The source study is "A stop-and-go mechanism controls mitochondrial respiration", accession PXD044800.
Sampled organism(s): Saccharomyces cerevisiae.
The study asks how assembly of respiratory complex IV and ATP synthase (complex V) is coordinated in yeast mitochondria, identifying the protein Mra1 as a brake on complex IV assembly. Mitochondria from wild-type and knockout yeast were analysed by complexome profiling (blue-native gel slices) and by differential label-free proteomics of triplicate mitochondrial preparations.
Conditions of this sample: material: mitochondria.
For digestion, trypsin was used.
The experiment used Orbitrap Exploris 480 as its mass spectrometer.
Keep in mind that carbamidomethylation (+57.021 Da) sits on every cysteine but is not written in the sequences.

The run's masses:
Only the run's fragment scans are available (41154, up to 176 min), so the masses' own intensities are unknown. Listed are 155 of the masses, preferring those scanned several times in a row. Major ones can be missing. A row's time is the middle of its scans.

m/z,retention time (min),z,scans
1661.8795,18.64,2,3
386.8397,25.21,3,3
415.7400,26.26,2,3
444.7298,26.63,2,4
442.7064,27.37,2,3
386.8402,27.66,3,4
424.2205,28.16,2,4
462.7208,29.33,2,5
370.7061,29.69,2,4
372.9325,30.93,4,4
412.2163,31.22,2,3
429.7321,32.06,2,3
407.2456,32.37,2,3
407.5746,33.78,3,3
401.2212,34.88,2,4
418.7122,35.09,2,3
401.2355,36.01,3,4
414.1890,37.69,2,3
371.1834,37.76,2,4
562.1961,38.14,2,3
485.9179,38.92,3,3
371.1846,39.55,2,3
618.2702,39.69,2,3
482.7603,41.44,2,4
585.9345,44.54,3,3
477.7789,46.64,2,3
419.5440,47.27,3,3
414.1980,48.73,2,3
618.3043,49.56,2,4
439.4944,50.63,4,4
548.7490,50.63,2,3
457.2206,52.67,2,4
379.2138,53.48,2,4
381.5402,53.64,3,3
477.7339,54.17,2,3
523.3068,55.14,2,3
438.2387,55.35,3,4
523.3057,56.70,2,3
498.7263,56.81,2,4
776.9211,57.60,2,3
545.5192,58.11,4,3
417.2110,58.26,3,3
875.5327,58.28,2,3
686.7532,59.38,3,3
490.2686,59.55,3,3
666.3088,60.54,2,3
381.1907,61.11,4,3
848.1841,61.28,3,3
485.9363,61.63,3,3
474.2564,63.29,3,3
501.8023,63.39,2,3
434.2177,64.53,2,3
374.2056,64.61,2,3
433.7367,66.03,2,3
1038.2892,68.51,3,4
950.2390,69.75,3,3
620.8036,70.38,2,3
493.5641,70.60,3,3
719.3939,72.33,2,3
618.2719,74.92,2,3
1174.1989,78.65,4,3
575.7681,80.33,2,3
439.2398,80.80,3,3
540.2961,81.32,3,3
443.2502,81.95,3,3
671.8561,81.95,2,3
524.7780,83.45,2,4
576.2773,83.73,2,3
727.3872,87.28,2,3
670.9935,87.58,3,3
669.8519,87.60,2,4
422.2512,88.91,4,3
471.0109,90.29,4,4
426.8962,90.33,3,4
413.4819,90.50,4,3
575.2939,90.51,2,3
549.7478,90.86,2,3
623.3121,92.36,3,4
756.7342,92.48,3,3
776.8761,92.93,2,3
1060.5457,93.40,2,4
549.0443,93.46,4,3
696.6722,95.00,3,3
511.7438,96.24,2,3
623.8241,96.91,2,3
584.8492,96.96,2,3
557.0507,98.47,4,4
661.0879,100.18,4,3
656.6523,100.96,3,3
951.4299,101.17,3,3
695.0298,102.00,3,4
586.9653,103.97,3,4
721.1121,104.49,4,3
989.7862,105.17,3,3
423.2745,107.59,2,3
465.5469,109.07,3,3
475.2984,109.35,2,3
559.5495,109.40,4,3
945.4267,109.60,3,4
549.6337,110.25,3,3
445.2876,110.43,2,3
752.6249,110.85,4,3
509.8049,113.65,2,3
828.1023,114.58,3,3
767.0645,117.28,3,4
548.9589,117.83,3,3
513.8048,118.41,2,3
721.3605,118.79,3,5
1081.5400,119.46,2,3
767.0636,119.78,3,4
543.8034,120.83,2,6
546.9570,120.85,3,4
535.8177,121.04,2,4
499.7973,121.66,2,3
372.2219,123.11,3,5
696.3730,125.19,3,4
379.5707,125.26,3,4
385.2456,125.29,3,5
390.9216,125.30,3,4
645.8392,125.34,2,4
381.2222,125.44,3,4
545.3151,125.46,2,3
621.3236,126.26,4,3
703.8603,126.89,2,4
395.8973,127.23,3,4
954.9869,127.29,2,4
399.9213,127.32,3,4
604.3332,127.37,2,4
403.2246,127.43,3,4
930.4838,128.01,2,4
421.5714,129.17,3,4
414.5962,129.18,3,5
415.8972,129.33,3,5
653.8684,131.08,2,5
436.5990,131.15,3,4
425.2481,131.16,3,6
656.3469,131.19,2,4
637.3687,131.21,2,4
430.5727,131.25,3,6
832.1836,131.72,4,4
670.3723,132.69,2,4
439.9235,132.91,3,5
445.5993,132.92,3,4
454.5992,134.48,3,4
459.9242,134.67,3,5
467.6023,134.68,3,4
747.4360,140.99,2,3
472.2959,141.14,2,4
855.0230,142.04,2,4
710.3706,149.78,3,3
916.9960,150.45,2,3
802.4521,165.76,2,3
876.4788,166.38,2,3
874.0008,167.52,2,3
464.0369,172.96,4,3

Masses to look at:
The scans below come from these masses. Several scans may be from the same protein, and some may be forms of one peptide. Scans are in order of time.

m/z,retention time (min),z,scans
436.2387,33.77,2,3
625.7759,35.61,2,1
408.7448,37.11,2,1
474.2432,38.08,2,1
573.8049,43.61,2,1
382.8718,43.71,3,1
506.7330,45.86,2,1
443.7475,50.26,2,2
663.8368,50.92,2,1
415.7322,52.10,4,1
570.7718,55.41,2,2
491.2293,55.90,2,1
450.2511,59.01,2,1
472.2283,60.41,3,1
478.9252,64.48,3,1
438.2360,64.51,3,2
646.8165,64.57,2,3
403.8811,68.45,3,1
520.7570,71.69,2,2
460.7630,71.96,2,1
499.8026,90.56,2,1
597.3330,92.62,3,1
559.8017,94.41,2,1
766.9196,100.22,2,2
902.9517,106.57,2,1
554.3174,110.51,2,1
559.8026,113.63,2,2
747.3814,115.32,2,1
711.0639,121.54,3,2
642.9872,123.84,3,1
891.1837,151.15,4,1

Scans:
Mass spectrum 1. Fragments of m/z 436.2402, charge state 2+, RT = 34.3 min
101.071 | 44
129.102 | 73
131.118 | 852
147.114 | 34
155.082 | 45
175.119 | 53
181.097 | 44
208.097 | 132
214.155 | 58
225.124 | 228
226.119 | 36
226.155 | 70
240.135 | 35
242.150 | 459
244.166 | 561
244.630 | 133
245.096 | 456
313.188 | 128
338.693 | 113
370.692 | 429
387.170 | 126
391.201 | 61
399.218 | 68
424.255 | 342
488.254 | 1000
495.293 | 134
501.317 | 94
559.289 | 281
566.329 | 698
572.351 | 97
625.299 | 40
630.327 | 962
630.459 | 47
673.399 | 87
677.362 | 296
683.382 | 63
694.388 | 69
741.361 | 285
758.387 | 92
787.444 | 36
Fragment annotation:
101.071 → Q immonium
129.102 → y(1)-H2O
147.114 → y(1)
214.155 → a(2)
225.124 → b(2)-NH3
226.155 → y(2)-H2O
240.135 → internal AAP
242.150 → b(2)
244.166 → y(2)
244.630 → y(4)^2
245.096 → internal PM[Oxidation]
313.188 → b(3)
387.170 → internal AAPM[Oxidation]
391.201 → y(3)
424.255 → y(4)-CH4SO
488.254 → y(4)
495.293 → y(5)-CH4SO
559.289 → y(5)
566.329 → y(6)-CH4SO
630.327 → y(6)
694.388 → y(7)-CH4SO
741.361 → y(7)-NH3
758.387 → y(7)
Top hit: LQAAPM[Oxidation]PK
Estimated confidence: firm, 99%
Alternatives: n/a

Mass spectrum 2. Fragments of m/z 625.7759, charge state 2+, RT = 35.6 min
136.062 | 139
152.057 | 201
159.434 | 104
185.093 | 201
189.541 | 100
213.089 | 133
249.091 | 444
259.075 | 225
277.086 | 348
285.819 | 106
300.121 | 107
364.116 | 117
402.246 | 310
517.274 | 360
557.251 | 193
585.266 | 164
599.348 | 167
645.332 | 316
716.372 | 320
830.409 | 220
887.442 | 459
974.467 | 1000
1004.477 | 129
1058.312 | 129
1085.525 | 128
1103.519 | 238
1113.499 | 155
Fragment annotation:
213.089 → b(2)-CH4SO
249.091 → a(2)
259.075 → b(2)-H2O
277.086 → b(2)
300.121 → b(3)-CH4SO
364.116 → b(3)
402.246 → y(3)
517.274 → y(4)
645.332 → y(5)
716.372 → y(6)
830.409 → y(7)
887.442 → y(8)
974.467 → y(9)
1103.519 → y(10)
Top hit: M[Oxidation]ESGNAQDNRL
Estimated confidence: firm, 99%
Alternatives: n/a

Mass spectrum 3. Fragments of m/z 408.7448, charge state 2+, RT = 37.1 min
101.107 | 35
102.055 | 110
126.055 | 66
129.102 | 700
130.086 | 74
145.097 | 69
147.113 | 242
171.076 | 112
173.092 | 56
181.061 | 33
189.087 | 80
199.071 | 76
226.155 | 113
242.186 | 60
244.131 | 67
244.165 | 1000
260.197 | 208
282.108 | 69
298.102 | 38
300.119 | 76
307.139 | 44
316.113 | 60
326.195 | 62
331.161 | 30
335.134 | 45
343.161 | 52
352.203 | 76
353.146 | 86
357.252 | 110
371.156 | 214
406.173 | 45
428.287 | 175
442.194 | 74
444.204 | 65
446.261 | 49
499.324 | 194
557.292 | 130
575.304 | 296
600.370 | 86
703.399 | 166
Fragment annotation:
101.107 → a(1)
102.055 → E immonium
129.102 → y(1)-H2O
130.086 → y(1)-NH3
147.113 → y(1)
242.186 → y(2)-H2O
260.197 → y(2)
446.261 → y(4)
557.292 → b(5)
Top hit: KELDALK
Estimated confidence: tentative, 60%
Alternatives: LKGEELK, speculative, 10%; KLEDALK, speculative, 5%

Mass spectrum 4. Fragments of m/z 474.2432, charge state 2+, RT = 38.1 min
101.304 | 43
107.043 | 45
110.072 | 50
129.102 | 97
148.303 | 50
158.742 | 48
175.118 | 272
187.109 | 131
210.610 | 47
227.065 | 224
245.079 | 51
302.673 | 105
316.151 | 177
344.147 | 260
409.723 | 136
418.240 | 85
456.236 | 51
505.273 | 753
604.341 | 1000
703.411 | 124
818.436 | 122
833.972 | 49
Fragment annotation:
175.118 → y(1)
187.109 → internal VS
227.065 → b(2)-H2O
245.079 → b(2)
302.673 → y(5)^2
316.151 → a(3)
344.147 → b(3)
409.723 → y(7)^2
418.240 → y(3)
505.273 → y(4)
604.341 → y(5)
703.411 → y(6)
818.436 → y(7)
Top hit: [Acetyl]-SDVVSKDR
Estimated confidence: firm, 99%
Alternatives: n/a

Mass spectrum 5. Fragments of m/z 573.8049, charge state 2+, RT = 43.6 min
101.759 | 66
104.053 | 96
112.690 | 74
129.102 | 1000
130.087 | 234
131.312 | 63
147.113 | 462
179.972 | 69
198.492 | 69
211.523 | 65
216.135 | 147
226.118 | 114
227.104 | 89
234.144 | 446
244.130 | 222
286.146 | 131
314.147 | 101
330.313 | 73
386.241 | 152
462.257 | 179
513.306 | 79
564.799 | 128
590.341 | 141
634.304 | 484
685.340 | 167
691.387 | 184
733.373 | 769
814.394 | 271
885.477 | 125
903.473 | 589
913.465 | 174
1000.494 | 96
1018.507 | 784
Fragment annotation:
129.102 → y(1)-H2O
130.087 → y(1)-NH3
147.113 → y(1)
216.135 → a(2)
226.118 → b(2)-H2O
227.104 → b(2)-NH3
234.144 → y(2)
244.130 → b(2)
462.257 → y(4)
513.306 → b(5)
564.799 → parent-H2O^2
634.304 → y(6)
685.340 → b(7)
733.373 → y(7)
814.394 → b(8)
885.477 → y(9)-H2O
903.473 → y(9)
913.465 → b(9)
1000.494 → b(10)
1018.507 → y(10)
Top hit: KDGIVGDEVSK
Estimated confidence: firm, 99%
Alternatives: n/a

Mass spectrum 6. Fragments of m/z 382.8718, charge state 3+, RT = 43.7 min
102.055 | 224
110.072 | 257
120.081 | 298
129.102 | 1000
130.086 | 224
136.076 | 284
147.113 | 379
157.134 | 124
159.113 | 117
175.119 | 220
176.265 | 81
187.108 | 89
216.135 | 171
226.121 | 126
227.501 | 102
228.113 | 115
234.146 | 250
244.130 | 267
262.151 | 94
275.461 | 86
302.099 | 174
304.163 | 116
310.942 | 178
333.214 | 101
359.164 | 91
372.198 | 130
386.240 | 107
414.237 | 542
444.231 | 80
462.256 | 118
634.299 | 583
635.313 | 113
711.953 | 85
The same neutral mass as scan 5, at another charge and at about the same time. Shared peaks include that scan's b(2), y(1), y(2), y(4) and y(6).
Fragment annotation:
102.055 → E immonium
129.102 → y(1)-H2O
130.086 → y(1)-NH3
147.113 → y(1)
216.135 → a(2)
226.121 → b(2)-H2O
234.146 → y(2)
244.130 → b(2)
302.099 → internal GDE
333.214 → y(3)
386.240 → a(4)
414.237 → b(4)
462.256 → y(4)
634.299 → y(6)
Top hit: KDGIVGDEVSK
Estimated confidence: firm, 99%
Alternatives: n/a

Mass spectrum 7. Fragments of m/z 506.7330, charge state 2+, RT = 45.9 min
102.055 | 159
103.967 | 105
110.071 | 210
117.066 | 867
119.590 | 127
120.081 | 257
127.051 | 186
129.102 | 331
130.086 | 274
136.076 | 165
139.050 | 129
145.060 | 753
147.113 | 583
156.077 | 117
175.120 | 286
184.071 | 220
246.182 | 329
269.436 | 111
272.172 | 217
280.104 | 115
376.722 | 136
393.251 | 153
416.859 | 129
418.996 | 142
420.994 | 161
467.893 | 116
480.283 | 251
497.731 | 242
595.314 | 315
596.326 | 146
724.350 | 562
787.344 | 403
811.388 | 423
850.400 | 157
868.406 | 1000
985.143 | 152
Fragment annotation:
102.055 → E immonium
117.066 → a(2)
120.081 → F immonium
127.051 → b(2)-H2O
129.102 → y(1)-H2O
130.086 → y(1)-NH3
145.060 → b(2)
147.113 → y(1)
184.071 → b(3)-H2O
246.182 → y(2)
393.251 → y(3)
480.283 → y(4)
497.731 → parent-H2O^2
595.314 → y(5)
724.350 → y(6)
811.388 → y(7)
850.400 → y(8)-H2O
868.406 → y(8)
Top hit: GSGSEDSFVK
Estimated confidence: firm, 99%
Alternatives: n/a

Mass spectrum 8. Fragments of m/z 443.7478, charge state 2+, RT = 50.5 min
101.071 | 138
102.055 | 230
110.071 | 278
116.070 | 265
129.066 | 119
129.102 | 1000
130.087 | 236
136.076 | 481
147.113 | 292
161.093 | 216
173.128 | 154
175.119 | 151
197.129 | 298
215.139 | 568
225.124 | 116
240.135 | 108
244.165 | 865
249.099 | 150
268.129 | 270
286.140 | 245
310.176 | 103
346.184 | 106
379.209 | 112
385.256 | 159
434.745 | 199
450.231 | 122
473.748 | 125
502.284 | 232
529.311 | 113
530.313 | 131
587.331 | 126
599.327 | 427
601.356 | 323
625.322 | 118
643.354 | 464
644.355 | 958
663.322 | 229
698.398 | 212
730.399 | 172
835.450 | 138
Fragment annotation: none made
Top hit: not identified

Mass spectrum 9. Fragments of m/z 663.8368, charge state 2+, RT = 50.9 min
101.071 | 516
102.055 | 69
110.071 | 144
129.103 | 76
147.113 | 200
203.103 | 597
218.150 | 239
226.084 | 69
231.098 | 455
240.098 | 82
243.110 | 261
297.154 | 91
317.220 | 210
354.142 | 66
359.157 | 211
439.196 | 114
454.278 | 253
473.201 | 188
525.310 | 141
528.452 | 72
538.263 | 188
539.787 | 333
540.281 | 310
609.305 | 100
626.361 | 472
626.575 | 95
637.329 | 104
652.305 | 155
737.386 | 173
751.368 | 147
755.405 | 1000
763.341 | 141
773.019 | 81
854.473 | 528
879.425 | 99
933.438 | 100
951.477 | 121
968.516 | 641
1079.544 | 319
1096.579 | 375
Fragment annotation:
101.071 → Q immonium
102.055 → E immonium
110.071 → H immonium
129.103 → y(1)-H2O
147.113 → y(1)
203.103 → a(2)
218.150 → y(2)
231.098 → b(2)
243.110 → internal QN
317.220 → y(3)
359.157 → b(3)
439.196 → internal ETAH
454.278 → y(4)
473.201 → b(4)
525.310 → y(5)
539.787 → y(10)-H2O^2
540.281 → y(10)-NH3^2
626.361 → y(6)
755.405 → y(7)
854.473 → y(8)
968.516 → y(9)
1079.544 → y(10)-NH3
1096.579 → y(10)
Top hit: TEQNVETAHVAK
Estimated confidence: firm, 99%
Alternatives: n/a

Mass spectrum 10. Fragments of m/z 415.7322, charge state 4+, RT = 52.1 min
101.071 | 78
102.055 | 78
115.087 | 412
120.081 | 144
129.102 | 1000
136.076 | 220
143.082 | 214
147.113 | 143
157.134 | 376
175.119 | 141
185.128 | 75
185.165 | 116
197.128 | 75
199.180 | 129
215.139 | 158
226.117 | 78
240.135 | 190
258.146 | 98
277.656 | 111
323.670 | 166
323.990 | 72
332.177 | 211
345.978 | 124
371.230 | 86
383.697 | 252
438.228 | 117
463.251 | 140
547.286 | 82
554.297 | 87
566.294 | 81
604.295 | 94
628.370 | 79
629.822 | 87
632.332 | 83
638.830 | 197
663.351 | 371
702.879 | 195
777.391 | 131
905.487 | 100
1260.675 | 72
Fragment annotation:
101.071 → Q immonium
102.055 → E immonium
115.087 → a(2)
129.102 → y(1)-H2O
136.076 → Y immonium
143.082 → b(2)
147.113 → y(1)
258.146 → y(2)-NH3
332.177 → y(5)^2
371.230 → internal IKE
566.294 → y(4)
629.822 → y(10)-H2O^2
638.830 → y(10)^2
663.351 → y(5)
702.879 → y(11)^2
777.391 → y(6)
905.487 → y(7)
Top hit: AAIKELEKNPQYQK
Estimated confidence: firm, 99%
Alternatives: n/a

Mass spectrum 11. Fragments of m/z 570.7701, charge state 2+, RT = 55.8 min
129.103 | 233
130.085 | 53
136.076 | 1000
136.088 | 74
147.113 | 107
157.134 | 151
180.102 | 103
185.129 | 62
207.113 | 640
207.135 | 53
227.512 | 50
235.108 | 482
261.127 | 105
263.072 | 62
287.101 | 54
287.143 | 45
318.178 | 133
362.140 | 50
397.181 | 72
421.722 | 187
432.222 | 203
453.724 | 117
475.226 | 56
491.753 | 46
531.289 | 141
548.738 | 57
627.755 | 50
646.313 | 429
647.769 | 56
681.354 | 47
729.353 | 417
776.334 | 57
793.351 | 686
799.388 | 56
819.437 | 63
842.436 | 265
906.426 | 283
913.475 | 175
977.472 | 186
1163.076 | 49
Fragment annotation:
129.103 → y(1)-H2O
130.085 → y(1)-NH3
136.076 → Y immonium
147.113 → y(1)
157.134 → internal AI-CO
185.129 → internal AI
207.113 → a(2)
235.108 → b(2)
261.127 → internal IM[Oxidation]
263.072 → internal M[Oxidation]D
318.178 → y(3)
362.140 → internal M[Oxidation]DV
397.181 → y(7)^2
421.722 → y(8)-CH4SO^2
432.222 → y(4)
453.724 → y(8)^2
475.226 → internal IM[Oxidation]DV
531.289 → y(5)
646.313 → y(6)
729.353 → y(7)-CH4SO
776.334 → y(7)-NH3
793.351 → y(7)
842.436 → y(8)-CH4SO
913.475 → y(9)-CH4SO
977.472 → y(9)
Top hit: YAIM[Oxidation]DVNGNK
Estimated confidence: firm, 99%
Alternatives: n/a

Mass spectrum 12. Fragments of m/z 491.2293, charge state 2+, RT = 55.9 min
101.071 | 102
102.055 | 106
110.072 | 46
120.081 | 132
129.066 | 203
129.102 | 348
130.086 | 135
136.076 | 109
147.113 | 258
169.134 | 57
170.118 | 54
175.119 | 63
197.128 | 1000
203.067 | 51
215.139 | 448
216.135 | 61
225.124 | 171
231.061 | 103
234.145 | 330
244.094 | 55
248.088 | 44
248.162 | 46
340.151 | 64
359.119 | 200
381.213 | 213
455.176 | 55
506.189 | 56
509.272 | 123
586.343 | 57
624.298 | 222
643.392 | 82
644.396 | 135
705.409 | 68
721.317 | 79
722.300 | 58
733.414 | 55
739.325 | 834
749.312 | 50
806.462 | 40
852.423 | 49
Fragment annotation:
101.071 → Q immonium
102.055 → a(1)
120.081 → F immonium
129.102 → y(1)-H2O
130.086 → y(1)-NH3
147.113 → y(1)
203.067 → internal DD-CO
215.139 → a(2)
216.135 → y(2)-H2O
225.124 → b(2)-H2O
231.061 → internal DD
234.145 → y(2)
244.094 → internal DQ
340.151 → b(3)-H2O
359.119 → internal DDQ
381.213 → y(3)
455.176 → b(4)-H2O
506.189 → internal DDQF
509.272 → y(4)
624.298 → y(5)
721.317 → y(6)-H2O
722.300 → y(6)-NH3
739.325 → y(6)
Top hit: EIDDQFSK
Estimated confidence: firm, 99%
Alternatives: n/a

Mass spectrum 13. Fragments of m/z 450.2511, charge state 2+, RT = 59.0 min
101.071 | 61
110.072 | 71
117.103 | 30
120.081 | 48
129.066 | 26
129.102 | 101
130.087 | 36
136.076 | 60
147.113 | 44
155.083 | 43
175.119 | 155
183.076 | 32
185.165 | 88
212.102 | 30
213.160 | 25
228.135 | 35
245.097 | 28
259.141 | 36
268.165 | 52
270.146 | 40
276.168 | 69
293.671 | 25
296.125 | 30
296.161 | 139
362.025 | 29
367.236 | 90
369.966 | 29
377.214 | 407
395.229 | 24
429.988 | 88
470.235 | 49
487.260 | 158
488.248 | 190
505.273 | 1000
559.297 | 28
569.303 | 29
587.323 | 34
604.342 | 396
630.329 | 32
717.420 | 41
Fragment annotation:
101.071 → Q immonium
155.083 → a(2)
175.119 → y(1)
183.076 → b(2)
185.165 → internal LV-CO
213.160 → internal LV
228.135 → internal VQ
259.141 → y(2)-NH3
268.165 → a(3)
276.168 → y(2)
293.671 → y(5)-H2O^2
296.161 → b(3)
367.236 → a(4)
377.214 → y(3)
395.229 → b(4)
487.260 → y(4)-H2O
488.248 → y(4)-NH3
505.273 → y(4)
604.342 → y(5)
717.420 → y(6)
Top hit: [Gln->pyro-Glu]-QALVQTTR
Estimated confidence: firm, 99%
Alternatives: n/a

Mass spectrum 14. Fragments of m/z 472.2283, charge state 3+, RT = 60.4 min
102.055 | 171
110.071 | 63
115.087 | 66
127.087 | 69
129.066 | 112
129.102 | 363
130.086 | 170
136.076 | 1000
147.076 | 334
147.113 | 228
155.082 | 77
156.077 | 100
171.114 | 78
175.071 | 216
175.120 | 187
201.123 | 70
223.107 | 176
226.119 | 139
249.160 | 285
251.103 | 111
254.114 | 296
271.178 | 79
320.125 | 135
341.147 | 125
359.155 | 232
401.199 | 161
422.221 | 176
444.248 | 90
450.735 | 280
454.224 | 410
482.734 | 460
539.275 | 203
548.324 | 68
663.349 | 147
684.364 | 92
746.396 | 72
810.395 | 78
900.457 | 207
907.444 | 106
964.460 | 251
Fragment annotation:
127.087 → internal GP-CO
129.102 → y(1)-H2O
130.086 → y(1)-NH3
136.076 → Y immonium
147.076 → a(2)
147.113 → y(1)
155.082 → internal GP
171.114 → internal LG
175.071 → b(2)
223.107 → internal SY-CO
251.103 → internal SY
320.125 → b(3)-H2O
422.221 → y(7)-CH4SO^2
450.735 → y(8)-CH4SO^2
454.224 → y(7)^2
482.734 → y(8)^2
539.275 → y(9)^2
548.324 → y(4)
663.349 → y(5)
810.395 → y(6)
900.457 → y(8)-CH4SO
907.444 → y(7)
964.460 → y(8)
Top hit: SSYLGPM[Oxidation]DCLKK
Estimated confidence: firm, 99%
Alternatives: n/a

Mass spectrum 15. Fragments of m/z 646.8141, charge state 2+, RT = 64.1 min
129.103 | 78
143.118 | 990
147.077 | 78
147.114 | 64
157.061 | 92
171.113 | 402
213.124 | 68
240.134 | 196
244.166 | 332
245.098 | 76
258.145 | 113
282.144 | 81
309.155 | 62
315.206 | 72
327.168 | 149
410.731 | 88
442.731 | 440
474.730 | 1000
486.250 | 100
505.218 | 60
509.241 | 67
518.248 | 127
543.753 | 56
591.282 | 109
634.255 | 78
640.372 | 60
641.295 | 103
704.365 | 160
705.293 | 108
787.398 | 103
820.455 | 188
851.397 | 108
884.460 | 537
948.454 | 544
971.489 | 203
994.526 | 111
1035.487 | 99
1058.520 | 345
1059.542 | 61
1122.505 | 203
Fragment annotation:
129.103 → y(1)-H2O
143.118 → a(2)
147.114 → y(1)
171.113 → b(2)
240.134 → b(3)-H2O
244.166 → y(2)
245.098 → internal PM[Oxidation]
258.145 → b(3)
315.206 → y(3)
327.168 → b(4)-H2O
442.731 → y(8)-CH4SO^2
474.730 → y(8)^2
486.250 → y(9)-CH4SO^2
505.218 → internal PM[Oxidation]LM[Oxidation]
509.241 → y(9)-H2O^2
518.248 → y(9)^2
591.282 → y(5)
634.255 → internal PM[Oxidation]LM[Oxidation]E
640.372 → y(6)-CH4SO
704.365 → y(6)
705.293 → internal PM[Oxidation]LM[Oxidation]EA
787.398 → y(7)-CH4SO
851.397 → y(7)
884.460 → y(8)-CH4SO
948.454 → y(8)
971.489 → y(9)-CH4SO
1035.487 → y(9)
1058.520 → y(10)-CH4SO
Top hit: GISSPM[Oxidation]LM[Oxidation]EAPK
Estimated confidence: firm, 99%
Alternatives: n/a

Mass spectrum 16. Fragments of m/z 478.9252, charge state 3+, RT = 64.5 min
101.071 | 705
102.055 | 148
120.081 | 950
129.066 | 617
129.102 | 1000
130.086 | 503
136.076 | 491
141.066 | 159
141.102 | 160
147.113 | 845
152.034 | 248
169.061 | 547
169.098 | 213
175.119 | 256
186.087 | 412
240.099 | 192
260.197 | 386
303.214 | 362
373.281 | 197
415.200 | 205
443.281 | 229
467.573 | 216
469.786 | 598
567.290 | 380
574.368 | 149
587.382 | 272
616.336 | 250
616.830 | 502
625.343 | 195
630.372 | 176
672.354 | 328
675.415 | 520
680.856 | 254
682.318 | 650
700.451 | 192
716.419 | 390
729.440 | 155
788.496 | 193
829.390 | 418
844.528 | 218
Fragment annotation:
101.071 → Q immonium
102.055 → E immonium
129.102 → y(1)-H2O
130.086 → y(1)-NH3
136.076 → Y immonium
147.113 → y(1)
169.061 → b(2)-NH3
186.087 → b(2)
260.197 → y(2)
373.281 → y(3)
587.382 → y(5)
616.336 → y(10)-H2O^2
616.830 → y(10)-NH3^2
625.343 → y(10)^2
680.856 → y(11)-NH3^2
716.419 → y(6)
Top hit: GQQNYKEDVLIK
Estimated confidence: firm, 99%
Alternatives: n/a

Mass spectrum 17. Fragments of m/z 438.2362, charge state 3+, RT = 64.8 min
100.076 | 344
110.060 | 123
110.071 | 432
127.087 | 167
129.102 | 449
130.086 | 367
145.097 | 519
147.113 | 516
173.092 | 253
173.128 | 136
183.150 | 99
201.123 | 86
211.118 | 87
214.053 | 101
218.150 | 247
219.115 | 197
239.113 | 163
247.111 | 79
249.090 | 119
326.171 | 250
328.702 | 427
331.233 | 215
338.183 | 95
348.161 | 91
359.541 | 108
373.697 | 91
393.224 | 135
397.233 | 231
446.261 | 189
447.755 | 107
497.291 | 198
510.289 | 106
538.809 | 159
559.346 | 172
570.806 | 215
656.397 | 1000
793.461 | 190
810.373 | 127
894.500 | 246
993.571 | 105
Fragment annotation:
110.071 → H immonium
129.102 → y(1)-H2O
130.086 → y(1)-NH3
145.097 → a(2)
147.113 → y(1)
173.092 → b(2)
201.123 → y(2)-NH3
211.118 → internal TH-CO
218.150 → y(2)
219.115 → internal M[Oxidation]V-CO
239.113 → internal TH
247.111 → internal M[Oxidation]V
249.090 → internal TM[Oxidation]
326.171 → internal PLD
328.702 → y(6)^2
331.233 → y(3)
338.183 → internal VTH
348.161 → internal TM[Oxidation]V
397.233 → y(7)^2
446.261 → y(4)
447.755 → y(8)^2
497.291 → y(9)^2
510.289 → internal PLDLA
538.809 → y(10)-CH4SO^2
559.346 → y(5)
570.806 → y(10)^2
656.397 → y(6)
793.461 → y(7)
894.500 → y(8)
993.571 → y(9)
Top hit: ATM[Oxidation]VTHPLDLAK
Estimated confidence: firm, 99%
Alternatives: n/a

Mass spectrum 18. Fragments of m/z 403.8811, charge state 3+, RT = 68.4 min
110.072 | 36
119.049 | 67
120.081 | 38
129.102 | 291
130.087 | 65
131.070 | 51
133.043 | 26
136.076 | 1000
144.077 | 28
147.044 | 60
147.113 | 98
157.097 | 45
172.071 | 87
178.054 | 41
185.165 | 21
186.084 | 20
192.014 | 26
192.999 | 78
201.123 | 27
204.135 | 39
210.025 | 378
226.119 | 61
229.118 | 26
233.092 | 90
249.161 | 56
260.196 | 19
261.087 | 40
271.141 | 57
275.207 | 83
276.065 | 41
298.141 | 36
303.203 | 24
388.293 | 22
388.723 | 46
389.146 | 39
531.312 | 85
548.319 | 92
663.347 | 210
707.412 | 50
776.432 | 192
Fragment annotation:
129.102 → y(1)-H2O
130.087 → y(1)-NH3
133.043 → C(cam) immonium
136.076 → Y immonium
144.077 → internal NG-CO
147.113 → y(1)
157.097 → internal GV
172.071 → internal NG
201.123 → internal ID-CO
229.118 → internal ID
261.087 → b(2)-NH3
271.141 → internal NGV
275.207 → y(2)
276.065 → internal DC
388.293 → y(3)
388.723 → y(6)^2
389.146 → internal IDC
548.319 → y(4)
663.347 → y(5)
776.432 → y(6)
Top hit: YNGVIDCLKK
Estimated confidence: firm, 99%
Alternatives: n/a

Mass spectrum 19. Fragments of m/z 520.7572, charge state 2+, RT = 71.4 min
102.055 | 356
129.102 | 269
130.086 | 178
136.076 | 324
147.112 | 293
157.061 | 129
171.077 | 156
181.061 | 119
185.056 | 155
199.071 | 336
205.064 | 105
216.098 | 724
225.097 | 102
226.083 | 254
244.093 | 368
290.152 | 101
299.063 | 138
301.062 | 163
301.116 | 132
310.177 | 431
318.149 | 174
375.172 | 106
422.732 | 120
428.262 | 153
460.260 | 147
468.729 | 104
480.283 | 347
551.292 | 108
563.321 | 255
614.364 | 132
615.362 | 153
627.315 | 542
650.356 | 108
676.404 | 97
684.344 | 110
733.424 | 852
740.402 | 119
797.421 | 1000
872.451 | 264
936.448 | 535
Fragment annotation:
102.055 → E immonium
129.102 → y(1)-H2O
130.086 → y(1)-NH3
136.076 → Y immonium
147.112 → y(1)
205.064 → internal M[Oxidation]G
216.098 → a(2)
226.083 → b(2)-H2O
244.093 → b(2)
301.116 → b(3)
310.177 → y(2)
318.149 → internal GIM[Oxidation]
375.172 → internal GIM[Oxidation]G
480.283 → y(4)
563.321 → y(5)-CH4SO
627.315 → y(5)
676.404 → y(6)-CH4SO
733.424 → y(7)-CH4SO
740.402 → y(6)
797.421 → y(7)
Top hit: NEGIM[Oxidation]GLYK
Estimated confidence: firm, 99%
Alternatives: n/a

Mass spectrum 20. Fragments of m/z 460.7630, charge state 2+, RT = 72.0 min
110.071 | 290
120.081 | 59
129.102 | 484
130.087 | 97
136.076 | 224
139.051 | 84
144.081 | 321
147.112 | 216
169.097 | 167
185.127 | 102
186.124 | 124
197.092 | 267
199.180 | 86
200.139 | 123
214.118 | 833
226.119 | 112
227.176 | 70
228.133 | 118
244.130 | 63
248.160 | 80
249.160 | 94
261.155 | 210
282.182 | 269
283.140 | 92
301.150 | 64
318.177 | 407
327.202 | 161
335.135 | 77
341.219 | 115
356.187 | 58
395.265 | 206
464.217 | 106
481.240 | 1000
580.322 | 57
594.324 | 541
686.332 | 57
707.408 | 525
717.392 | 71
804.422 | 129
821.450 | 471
Fragment annotation:
129.102 → y(1)-H2O
130.087 → y(1)-NH3
136.076 → Y immonium
147.112 → y(1)
186.124 → a(2)
197.092 → b(2)-NH3
199.180 → internal LL-CO
200.139 → internal NL-CO
214.118 → b(2)
227.176 → internal LL
228.133 → internal NL
244.130 → y(2)-NH3
261.155 → y(2)
301.150 → y(3)-NH3
318.177 → y(3)
327.202 → b(3)
335.135 → internal YGN
341.219 → internal NLL
464.217 → y(4)-NH3
481.240 → y(4)
594.324 → y(5)
707.408 → y(6)
804.422 → y(7)-NH3
821.450 → y(7)
Top hit: VNLLYGNK
Estimated confidence: firm, 99%
Alternatives: n/a

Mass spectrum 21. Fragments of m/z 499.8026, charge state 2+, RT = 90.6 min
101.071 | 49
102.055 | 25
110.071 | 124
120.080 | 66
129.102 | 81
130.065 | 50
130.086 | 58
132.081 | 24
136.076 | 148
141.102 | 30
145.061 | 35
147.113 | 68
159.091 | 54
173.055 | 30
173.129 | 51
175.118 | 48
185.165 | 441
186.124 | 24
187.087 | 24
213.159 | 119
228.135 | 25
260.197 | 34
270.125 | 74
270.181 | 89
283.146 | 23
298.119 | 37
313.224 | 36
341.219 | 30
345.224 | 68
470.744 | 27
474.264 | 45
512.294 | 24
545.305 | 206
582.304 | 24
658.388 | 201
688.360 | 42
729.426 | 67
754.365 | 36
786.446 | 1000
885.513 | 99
Fragment annotation:
102.055 → E immonium
175.118 → y(1)
185.165 → a(2)
213.159 → b(2)
228.135 → internal VGA
270.181 → b(3)
313.224 → a(4)
341.219 → b(4)
345.224 → y(3)
474.264 → y(4)
545.305 → y(5)
658.388 → y(6)
729.426 → y(7)
786.446 → y(8)
885.513 → y(9)
Top hit: LVGAIAELGR
Estimated confidence: firm, 99%
Alternatives: n/a

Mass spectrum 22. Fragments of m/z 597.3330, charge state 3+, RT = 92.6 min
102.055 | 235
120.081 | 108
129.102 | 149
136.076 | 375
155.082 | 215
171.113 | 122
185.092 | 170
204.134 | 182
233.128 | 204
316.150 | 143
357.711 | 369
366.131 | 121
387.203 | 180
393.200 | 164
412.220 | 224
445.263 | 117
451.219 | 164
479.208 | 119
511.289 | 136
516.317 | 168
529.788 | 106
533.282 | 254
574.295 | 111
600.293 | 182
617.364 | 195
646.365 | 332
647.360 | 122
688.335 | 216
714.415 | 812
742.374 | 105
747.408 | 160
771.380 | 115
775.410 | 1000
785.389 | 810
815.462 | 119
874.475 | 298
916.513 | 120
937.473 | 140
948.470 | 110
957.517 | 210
Fragment annotation:
102.055 → E immonium
120.081 → F immonium
129.102 → y(1)-H2O
171.113 → internal AV
204.134 → y(2)
357.711 → y(8)^2
412.220 → internal PTAAA
511.289 → internal PTAAAV
516.317 → y(6)
529.788 → b(9)-H2O^2
533.282 → b(4)
617.364 → y(7)
646.365 → b(5)
714.415 → y(8)
775.410 → b(6)
815.462 → y(9)
874.475 → b(7)
916.513 → y(10)
957.517 → b(8)-H2O
Top hit: TRFQLEVTTPTAAAVGK
Estimated confidence: firm, 99%
Alternatives: n/a

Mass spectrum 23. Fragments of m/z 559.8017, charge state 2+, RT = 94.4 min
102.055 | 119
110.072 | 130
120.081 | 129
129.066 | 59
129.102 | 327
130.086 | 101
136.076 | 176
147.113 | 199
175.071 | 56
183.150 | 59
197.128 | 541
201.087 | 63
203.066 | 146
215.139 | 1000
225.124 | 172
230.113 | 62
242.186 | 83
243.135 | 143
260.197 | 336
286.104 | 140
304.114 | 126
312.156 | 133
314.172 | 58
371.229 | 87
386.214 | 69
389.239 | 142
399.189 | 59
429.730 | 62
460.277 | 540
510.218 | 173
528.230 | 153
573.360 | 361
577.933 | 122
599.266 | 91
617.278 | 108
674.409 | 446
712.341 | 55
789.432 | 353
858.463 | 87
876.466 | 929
Fragment annotation:
102.055 → a(1)
129.102 → y(1)-H2O
130.086 → y(1)-NH3
147.113 → y(1)
175.071 → internal SD-CO
201.087 → internal AE
203.066 → internal SD
215.139 → a(2)
225.124 → b(2)-H2O
242.186 → y(2)-H2O
243.135 → b(2)
260.197 → y(2)
286.104 → internal SDT-H2O
304.114 → internal SDT
312.156 → b(3)-H2O
314.172 → internal IAE
371.229 → y(3)-H2O
386.214 → y(7)-H2O^2
389.239 → y(3)
429.730 → y(8)-H2O^2
460.277 → y(4)
528.230 → b(5)-H2O
573.360 → y(5)
674.409 → y(6)
789.432 → y(7)
858.463 → y(8)-H2O
876.466 → y(8)
Top hit: ELSDTIAELK
Estimated confidence: firm, 99%
Alternatives: n/a

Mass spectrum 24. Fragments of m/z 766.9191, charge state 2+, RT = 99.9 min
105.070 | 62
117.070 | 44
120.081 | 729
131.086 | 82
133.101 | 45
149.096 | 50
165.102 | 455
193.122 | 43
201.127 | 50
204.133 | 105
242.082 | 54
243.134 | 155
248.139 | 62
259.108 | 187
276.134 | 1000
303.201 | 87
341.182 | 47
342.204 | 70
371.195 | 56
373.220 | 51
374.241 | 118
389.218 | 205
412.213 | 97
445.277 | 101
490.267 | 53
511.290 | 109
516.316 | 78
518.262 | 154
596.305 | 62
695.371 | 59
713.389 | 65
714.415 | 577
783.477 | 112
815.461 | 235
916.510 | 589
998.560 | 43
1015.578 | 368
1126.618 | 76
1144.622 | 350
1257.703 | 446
Relative to scan 22, the neutral mass is about 257.15 Da lighter. Shared peaks include scan 22's y(2), y(6), y(8), y(9) and y(10). Shifted by that mass: that scan's b(4) to 276.134 (b(2) here), b(5) to 389.218 (b(3) here), b(6) to 518.262 (b(4) here).
Fragment annotation:
120.081 → F immonium
204.133 → y(2)
243.134 → internal LE
248.139 → a(2)
259.108 → b(2)-NH3
276.134 → b(2)
303.201 → y(3)
341.182 → internal PTAA
342.204 → internal LEV
371.195 → internal QLE
374.241 → y(4)
389.218 → b(3)
445.277 → y(5)
490.267 → a(4)
511.290 → internal PTAAAV
516.316 → y(6)
518.262 → b(4)
714.415 → y(8)
815.461 → y(9)
916.510 → y(10)
998.560 → y(11)-NH3
1015.578 → y(11)
1126.618 → y(12)-H2O
1144.622 → y(12)
1257.703 → y(13)
Top hit: FQLEVTTPTAAAVGK
Estimated confidence: firm, 99%
Alternatives: n/a

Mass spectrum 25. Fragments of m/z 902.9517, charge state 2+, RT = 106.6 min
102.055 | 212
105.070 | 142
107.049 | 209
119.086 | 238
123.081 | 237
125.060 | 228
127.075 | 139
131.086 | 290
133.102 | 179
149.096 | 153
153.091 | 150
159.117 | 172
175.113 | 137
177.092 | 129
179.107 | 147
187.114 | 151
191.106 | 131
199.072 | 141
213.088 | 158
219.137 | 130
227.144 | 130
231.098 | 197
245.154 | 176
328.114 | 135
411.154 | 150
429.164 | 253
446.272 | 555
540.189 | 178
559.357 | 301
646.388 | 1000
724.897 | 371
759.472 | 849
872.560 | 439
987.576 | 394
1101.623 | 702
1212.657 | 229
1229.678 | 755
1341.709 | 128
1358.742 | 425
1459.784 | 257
Fragment annotation:
102.055 → a(1)
199.072 → b(2)-H2O
213.088 → internal ET-H2O
231.098 → internal ET
328.114 → b(3)-H2O
429.164 → b(4)-H2O
446.272 → y(4)
559.357 → y(5)
646.388 → y(6)
759.472 → y(7)
872.560 → y(8)
987.576 → y(9)
1101.623 → y(10)
1212.657 → y(11)-NH3
1229.678 → y(11)
1341.709 → y(12)-NH3
1358.742 → y(12)
1459.784 → y(13)
Top hit: ESETEQNDIISLGTIR
Estimated confidence: firm, 99%
Alternatives: n/a

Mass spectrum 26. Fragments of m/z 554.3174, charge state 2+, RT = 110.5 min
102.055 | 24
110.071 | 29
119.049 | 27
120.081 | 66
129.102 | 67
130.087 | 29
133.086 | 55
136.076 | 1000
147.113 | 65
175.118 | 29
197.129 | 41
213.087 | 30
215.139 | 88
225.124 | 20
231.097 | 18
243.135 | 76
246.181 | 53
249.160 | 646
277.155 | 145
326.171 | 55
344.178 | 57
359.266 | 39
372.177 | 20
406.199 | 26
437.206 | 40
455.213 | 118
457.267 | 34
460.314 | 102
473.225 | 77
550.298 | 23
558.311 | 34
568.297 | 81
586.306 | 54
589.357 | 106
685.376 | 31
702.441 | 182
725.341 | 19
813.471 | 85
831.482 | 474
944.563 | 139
Fragment annotation:
102.055 → E immonium
129.102 → y(1)-H2O
130.087 → y(1)-NH3
136.076 → Y immonium
147.113 → y(1)
197.129 → internal TL-H2O
213.087 → internal ET-H2O
215.139 → internal TL
225.124 → internal LE-H2O
231.097 → internal ET
243.135 → internal LE
246.181 → y(2)
249.160 → a(2)
277.155 → b(2)
359.266 → y(3)
372.177 → internal EIE
406.199 → b(3)
457.267 → internal IETL
460.314 → y(4)
473.225 → internal EIET
589.357 → y(5)
702.441 → y(6)
813.471 → y(7)-H2O
831.482 → y(7)
944.563 → y(8)
Top hit: YLEIETLVK
Estimated confidence: firm, 99%
Alternatives: n/a

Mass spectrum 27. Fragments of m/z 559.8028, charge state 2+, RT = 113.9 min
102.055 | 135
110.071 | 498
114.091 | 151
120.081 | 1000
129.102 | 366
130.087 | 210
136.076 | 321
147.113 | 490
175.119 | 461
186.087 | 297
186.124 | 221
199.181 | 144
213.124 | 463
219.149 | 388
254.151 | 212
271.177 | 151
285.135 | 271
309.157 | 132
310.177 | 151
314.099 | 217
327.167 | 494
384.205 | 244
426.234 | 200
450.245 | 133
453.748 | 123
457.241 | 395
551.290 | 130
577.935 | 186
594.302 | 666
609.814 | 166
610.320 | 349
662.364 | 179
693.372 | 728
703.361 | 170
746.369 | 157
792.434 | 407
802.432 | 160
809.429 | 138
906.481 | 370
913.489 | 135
Fragment annotation: none made
Top hit: unassigned

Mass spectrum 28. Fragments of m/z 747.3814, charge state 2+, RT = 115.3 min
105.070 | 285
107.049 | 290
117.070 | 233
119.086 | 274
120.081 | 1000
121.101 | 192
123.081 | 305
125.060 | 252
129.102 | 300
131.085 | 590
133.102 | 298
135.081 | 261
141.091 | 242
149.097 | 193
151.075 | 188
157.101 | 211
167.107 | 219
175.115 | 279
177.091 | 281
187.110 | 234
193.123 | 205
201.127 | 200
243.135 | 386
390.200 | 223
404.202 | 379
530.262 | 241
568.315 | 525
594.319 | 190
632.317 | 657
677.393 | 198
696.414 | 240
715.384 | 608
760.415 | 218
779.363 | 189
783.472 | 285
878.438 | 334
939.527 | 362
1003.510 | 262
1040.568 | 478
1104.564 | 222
Fragment annotation:
120.081 → F immonium
243.135 → b(2)
390.200 → b(3)
404.202 → y(3)-NH3
530.262 → b(5)-H2O
632.317 → y(5)
696.414 → y(6)-CH4SO
715.384 → parent-CH4SO^2
760.415 → y(6)
1003.510 → y(8)
1040.568 → y(9)-CH4SO
1104.564 → y(9)
Top hit: [Formyl]-TLFTGWKPNM[Oxidation]VR
Estimated confidence: speculative, 35%
Alternatives: n/a

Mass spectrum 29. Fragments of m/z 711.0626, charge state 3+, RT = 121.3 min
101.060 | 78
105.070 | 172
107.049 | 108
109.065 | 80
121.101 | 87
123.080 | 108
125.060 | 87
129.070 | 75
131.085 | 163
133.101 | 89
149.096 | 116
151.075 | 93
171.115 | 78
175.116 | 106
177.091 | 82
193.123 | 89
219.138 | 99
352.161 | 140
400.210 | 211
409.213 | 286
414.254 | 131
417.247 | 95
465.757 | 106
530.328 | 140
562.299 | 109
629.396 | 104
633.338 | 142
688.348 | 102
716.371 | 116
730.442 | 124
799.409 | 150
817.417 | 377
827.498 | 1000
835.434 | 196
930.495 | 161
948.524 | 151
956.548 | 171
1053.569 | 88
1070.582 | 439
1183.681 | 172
Fragment annotation:
175.116 → y(1)
352.161 → b(3)
409.213 → b(8)-H2O^2
414.254 → y(7)^2
417.247 → y(3)
465.757 → b(9)-H2O^2
530.328 → y(4)
562.299 → b(5)
629.396 → y(5)
633.338 → b(6)
716.371 → b(7)-H2O
730.442 → y(6)
817.417 → b(8)-H2O
827.498 → y(7)
835.434 → b(8)
930.495 → b(9)-H2O
948.524 → b(9)
956.548 → y(8)
1053.569 → y(9)-NH3
1070.582 → y(9)
1183.681 → y(10)
Top hit: VHDPIATTILNEPTVIIER
Estimated confidence: firm, 99%
Alternatives: n/a

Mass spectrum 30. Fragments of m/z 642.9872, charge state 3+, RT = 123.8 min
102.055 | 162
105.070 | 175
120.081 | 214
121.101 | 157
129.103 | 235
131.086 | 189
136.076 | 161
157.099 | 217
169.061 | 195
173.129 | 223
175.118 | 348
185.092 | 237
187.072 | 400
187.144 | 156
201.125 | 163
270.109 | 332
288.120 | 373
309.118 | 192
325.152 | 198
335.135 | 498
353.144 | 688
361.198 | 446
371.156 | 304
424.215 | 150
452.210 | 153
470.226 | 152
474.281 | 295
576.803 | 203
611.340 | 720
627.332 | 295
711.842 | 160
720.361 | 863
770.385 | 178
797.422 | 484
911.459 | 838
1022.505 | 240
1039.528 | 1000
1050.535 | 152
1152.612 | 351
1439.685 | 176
Fragment annotation:
102.055 → a(1)
169.061 → b(2)-H2O
173.129 → internal TV-CO
175.118 → y(1)
187.072 → b(2)
201.125 → internal TV
270.109 → b(3)-H2O
288.120 → b(3)
361.198 → y(2)
371.156 → b(4)-H2O
470.226 → b(5)-H2O
474.281 → y(3)
576.803 → y(8)^2
611.340 → y(4)
627.332 → y(9)^2
711.842 → y(11)-NH3^2
720.361 → y(11)^2
797.422 → y(5)
911.459 → y(6)
1022.505 → y(7)-NH3
1039.528 → y(7)
1152.612 → y(8)
Top hit: EGTTVGETIQNWHLWR
Estimated confidence: firm, 99%
Alternatives: n/a

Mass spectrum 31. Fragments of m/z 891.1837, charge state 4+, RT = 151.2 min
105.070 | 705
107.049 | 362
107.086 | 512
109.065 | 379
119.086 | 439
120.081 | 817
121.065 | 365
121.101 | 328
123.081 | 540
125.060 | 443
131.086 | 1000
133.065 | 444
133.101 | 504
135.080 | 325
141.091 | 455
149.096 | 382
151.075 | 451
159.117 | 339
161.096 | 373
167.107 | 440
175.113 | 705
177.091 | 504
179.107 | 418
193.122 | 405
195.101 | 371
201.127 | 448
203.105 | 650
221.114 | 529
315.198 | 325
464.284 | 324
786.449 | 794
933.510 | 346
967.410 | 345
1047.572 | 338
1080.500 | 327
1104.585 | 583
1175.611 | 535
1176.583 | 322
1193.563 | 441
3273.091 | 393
Fragment annotation:
120.081 → F immonium
786.449 → y(7)
933.510 → y(8)
967.410 → b(8)
1047.572 → y(9)
1080.500 → b(9)
1104.585 → y(10)
1175.611 → y(11)
1176.583 → b(10)-NH3
1193.563 → b(10)
Top hit: EQLTNM[Oxidation]AYLLPCSM[Oxidation]FSGAIGGLAGNFADVVNIR
Estimated confidence: good, 90%
Alternatives: n/a

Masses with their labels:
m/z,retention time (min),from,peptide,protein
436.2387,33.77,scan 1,LQAAPM[Oxidation]PK,DIC1
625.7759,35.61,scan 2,M[Oxidation]ESGNAQDNRL,PEX14
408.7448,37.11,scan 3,KELDALK (uncertain),"MCR1, if the peptide is right"
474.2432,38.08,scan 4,[Acetyl]-SDVVSKDR,PEX14
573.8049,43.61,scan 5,KDGIVGDEVSK,PEX14
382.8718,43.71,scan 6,KDGIVGDEVSK,PEX14
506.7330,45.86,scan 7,GSGSEDSFVK,INH1
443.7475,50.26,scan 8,not assigned,-
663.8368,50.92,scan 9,TEQNVETAHVAK,ATP14
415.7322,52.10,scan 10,AAIKELEKNPQYQK,MMT1
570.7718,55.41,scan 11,YAIM[Oxidation]DVNGNK,AIM25
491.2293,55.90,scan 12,EIDDQFSK,PEX14
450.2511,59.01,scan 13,[Gln->pyro-Glu]-QALVQTTR,PEX14
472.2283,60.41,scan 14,SSYLGPM[Oxidation]DCLKK,ODC2
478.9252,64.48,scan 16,GQQNYKEDVLIK,MMT1
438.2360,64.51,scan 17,ATM[Oxidation]VTHPLDLAK,DIC1
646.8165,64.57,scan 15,GISSPM[Oxidation]LM[Oxidation]EAPK,ODC2
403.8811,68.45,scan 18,YNGVIDCLKK,ODC2
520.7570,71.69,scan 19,NEGIM[Oxidation]GLYK,ODC2
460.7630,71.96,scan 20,VNLLYGNK,MCR1
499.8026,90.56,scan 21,LVGAIAELGR,AIM10
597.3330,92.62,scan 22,TRFQLEVTTPTAAAVGK,ODC2
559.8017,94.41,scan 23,ELSDTIAELK,PEX14
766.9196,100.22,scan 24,FQLEVTTPTAAAVGK,ODC2
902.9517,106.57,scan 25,ESETEQNDIISLGTIR,MMT1
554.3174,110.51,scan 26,YLEIETLVK,MMT1
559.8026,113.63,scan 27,not assigned,-
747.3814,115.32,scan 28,[Formyl]-TLFTGWKPNM[Oxidation]VR (only a guess),"DIC1, if the peptide is right"
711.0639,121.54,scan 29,VHDPIATTILNEPTVIIER,AIM25
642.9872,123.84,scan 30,EGTTVGETIQNWHLWR,AIM25
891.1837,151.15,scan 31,EQLTNM[Oxidation]AYLLPCSM[Oxidation]FSGAIGGLAGNFADVVNIR,DIC1

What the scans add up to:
- Scans 1, 17 and 31: 3 peptides of Mitochondrial dicarboxylate transporter (DIC1, Q06143). These scans cover residues 27-38, 41-48 and 100-132 of its 298 residues. Scan 28 may belong here too.
- Scans 2, 4, 5, 6, 12, 13 and 23: 6 peptides of Peroxisomal membrane protein PEX14 (PEX14, P53112). These scans cover residues 2-9, 56-66, 137-144, 169-186 and 240-250 of its 341 residues.
- Scans 10, 16, 25 and 26: 4 peptides of Mitochondrial metal transporter 1 (MMT1, Q03218). These scans cover residues 67-80, 95-110, 392-400 and 491-502 of its 510 residues.
- Scans 11, 29 and 30: 3 peptides of Altered inheritance rate of mitochondria protein 25 (AIM25, P47140). These scans cover residues 67-85, 102-111 and 187-202 of its 327 residues.
- Scans 14, 15, 18, 19, 22 and 24: 6 peptides of Mitochondrial 2-oxodicarboxylate carrier 2 (ODC2, Q99297). These scans cover residues 38-54, 59-68, 81-92, 151-162 and 166-174 of its 307 residues.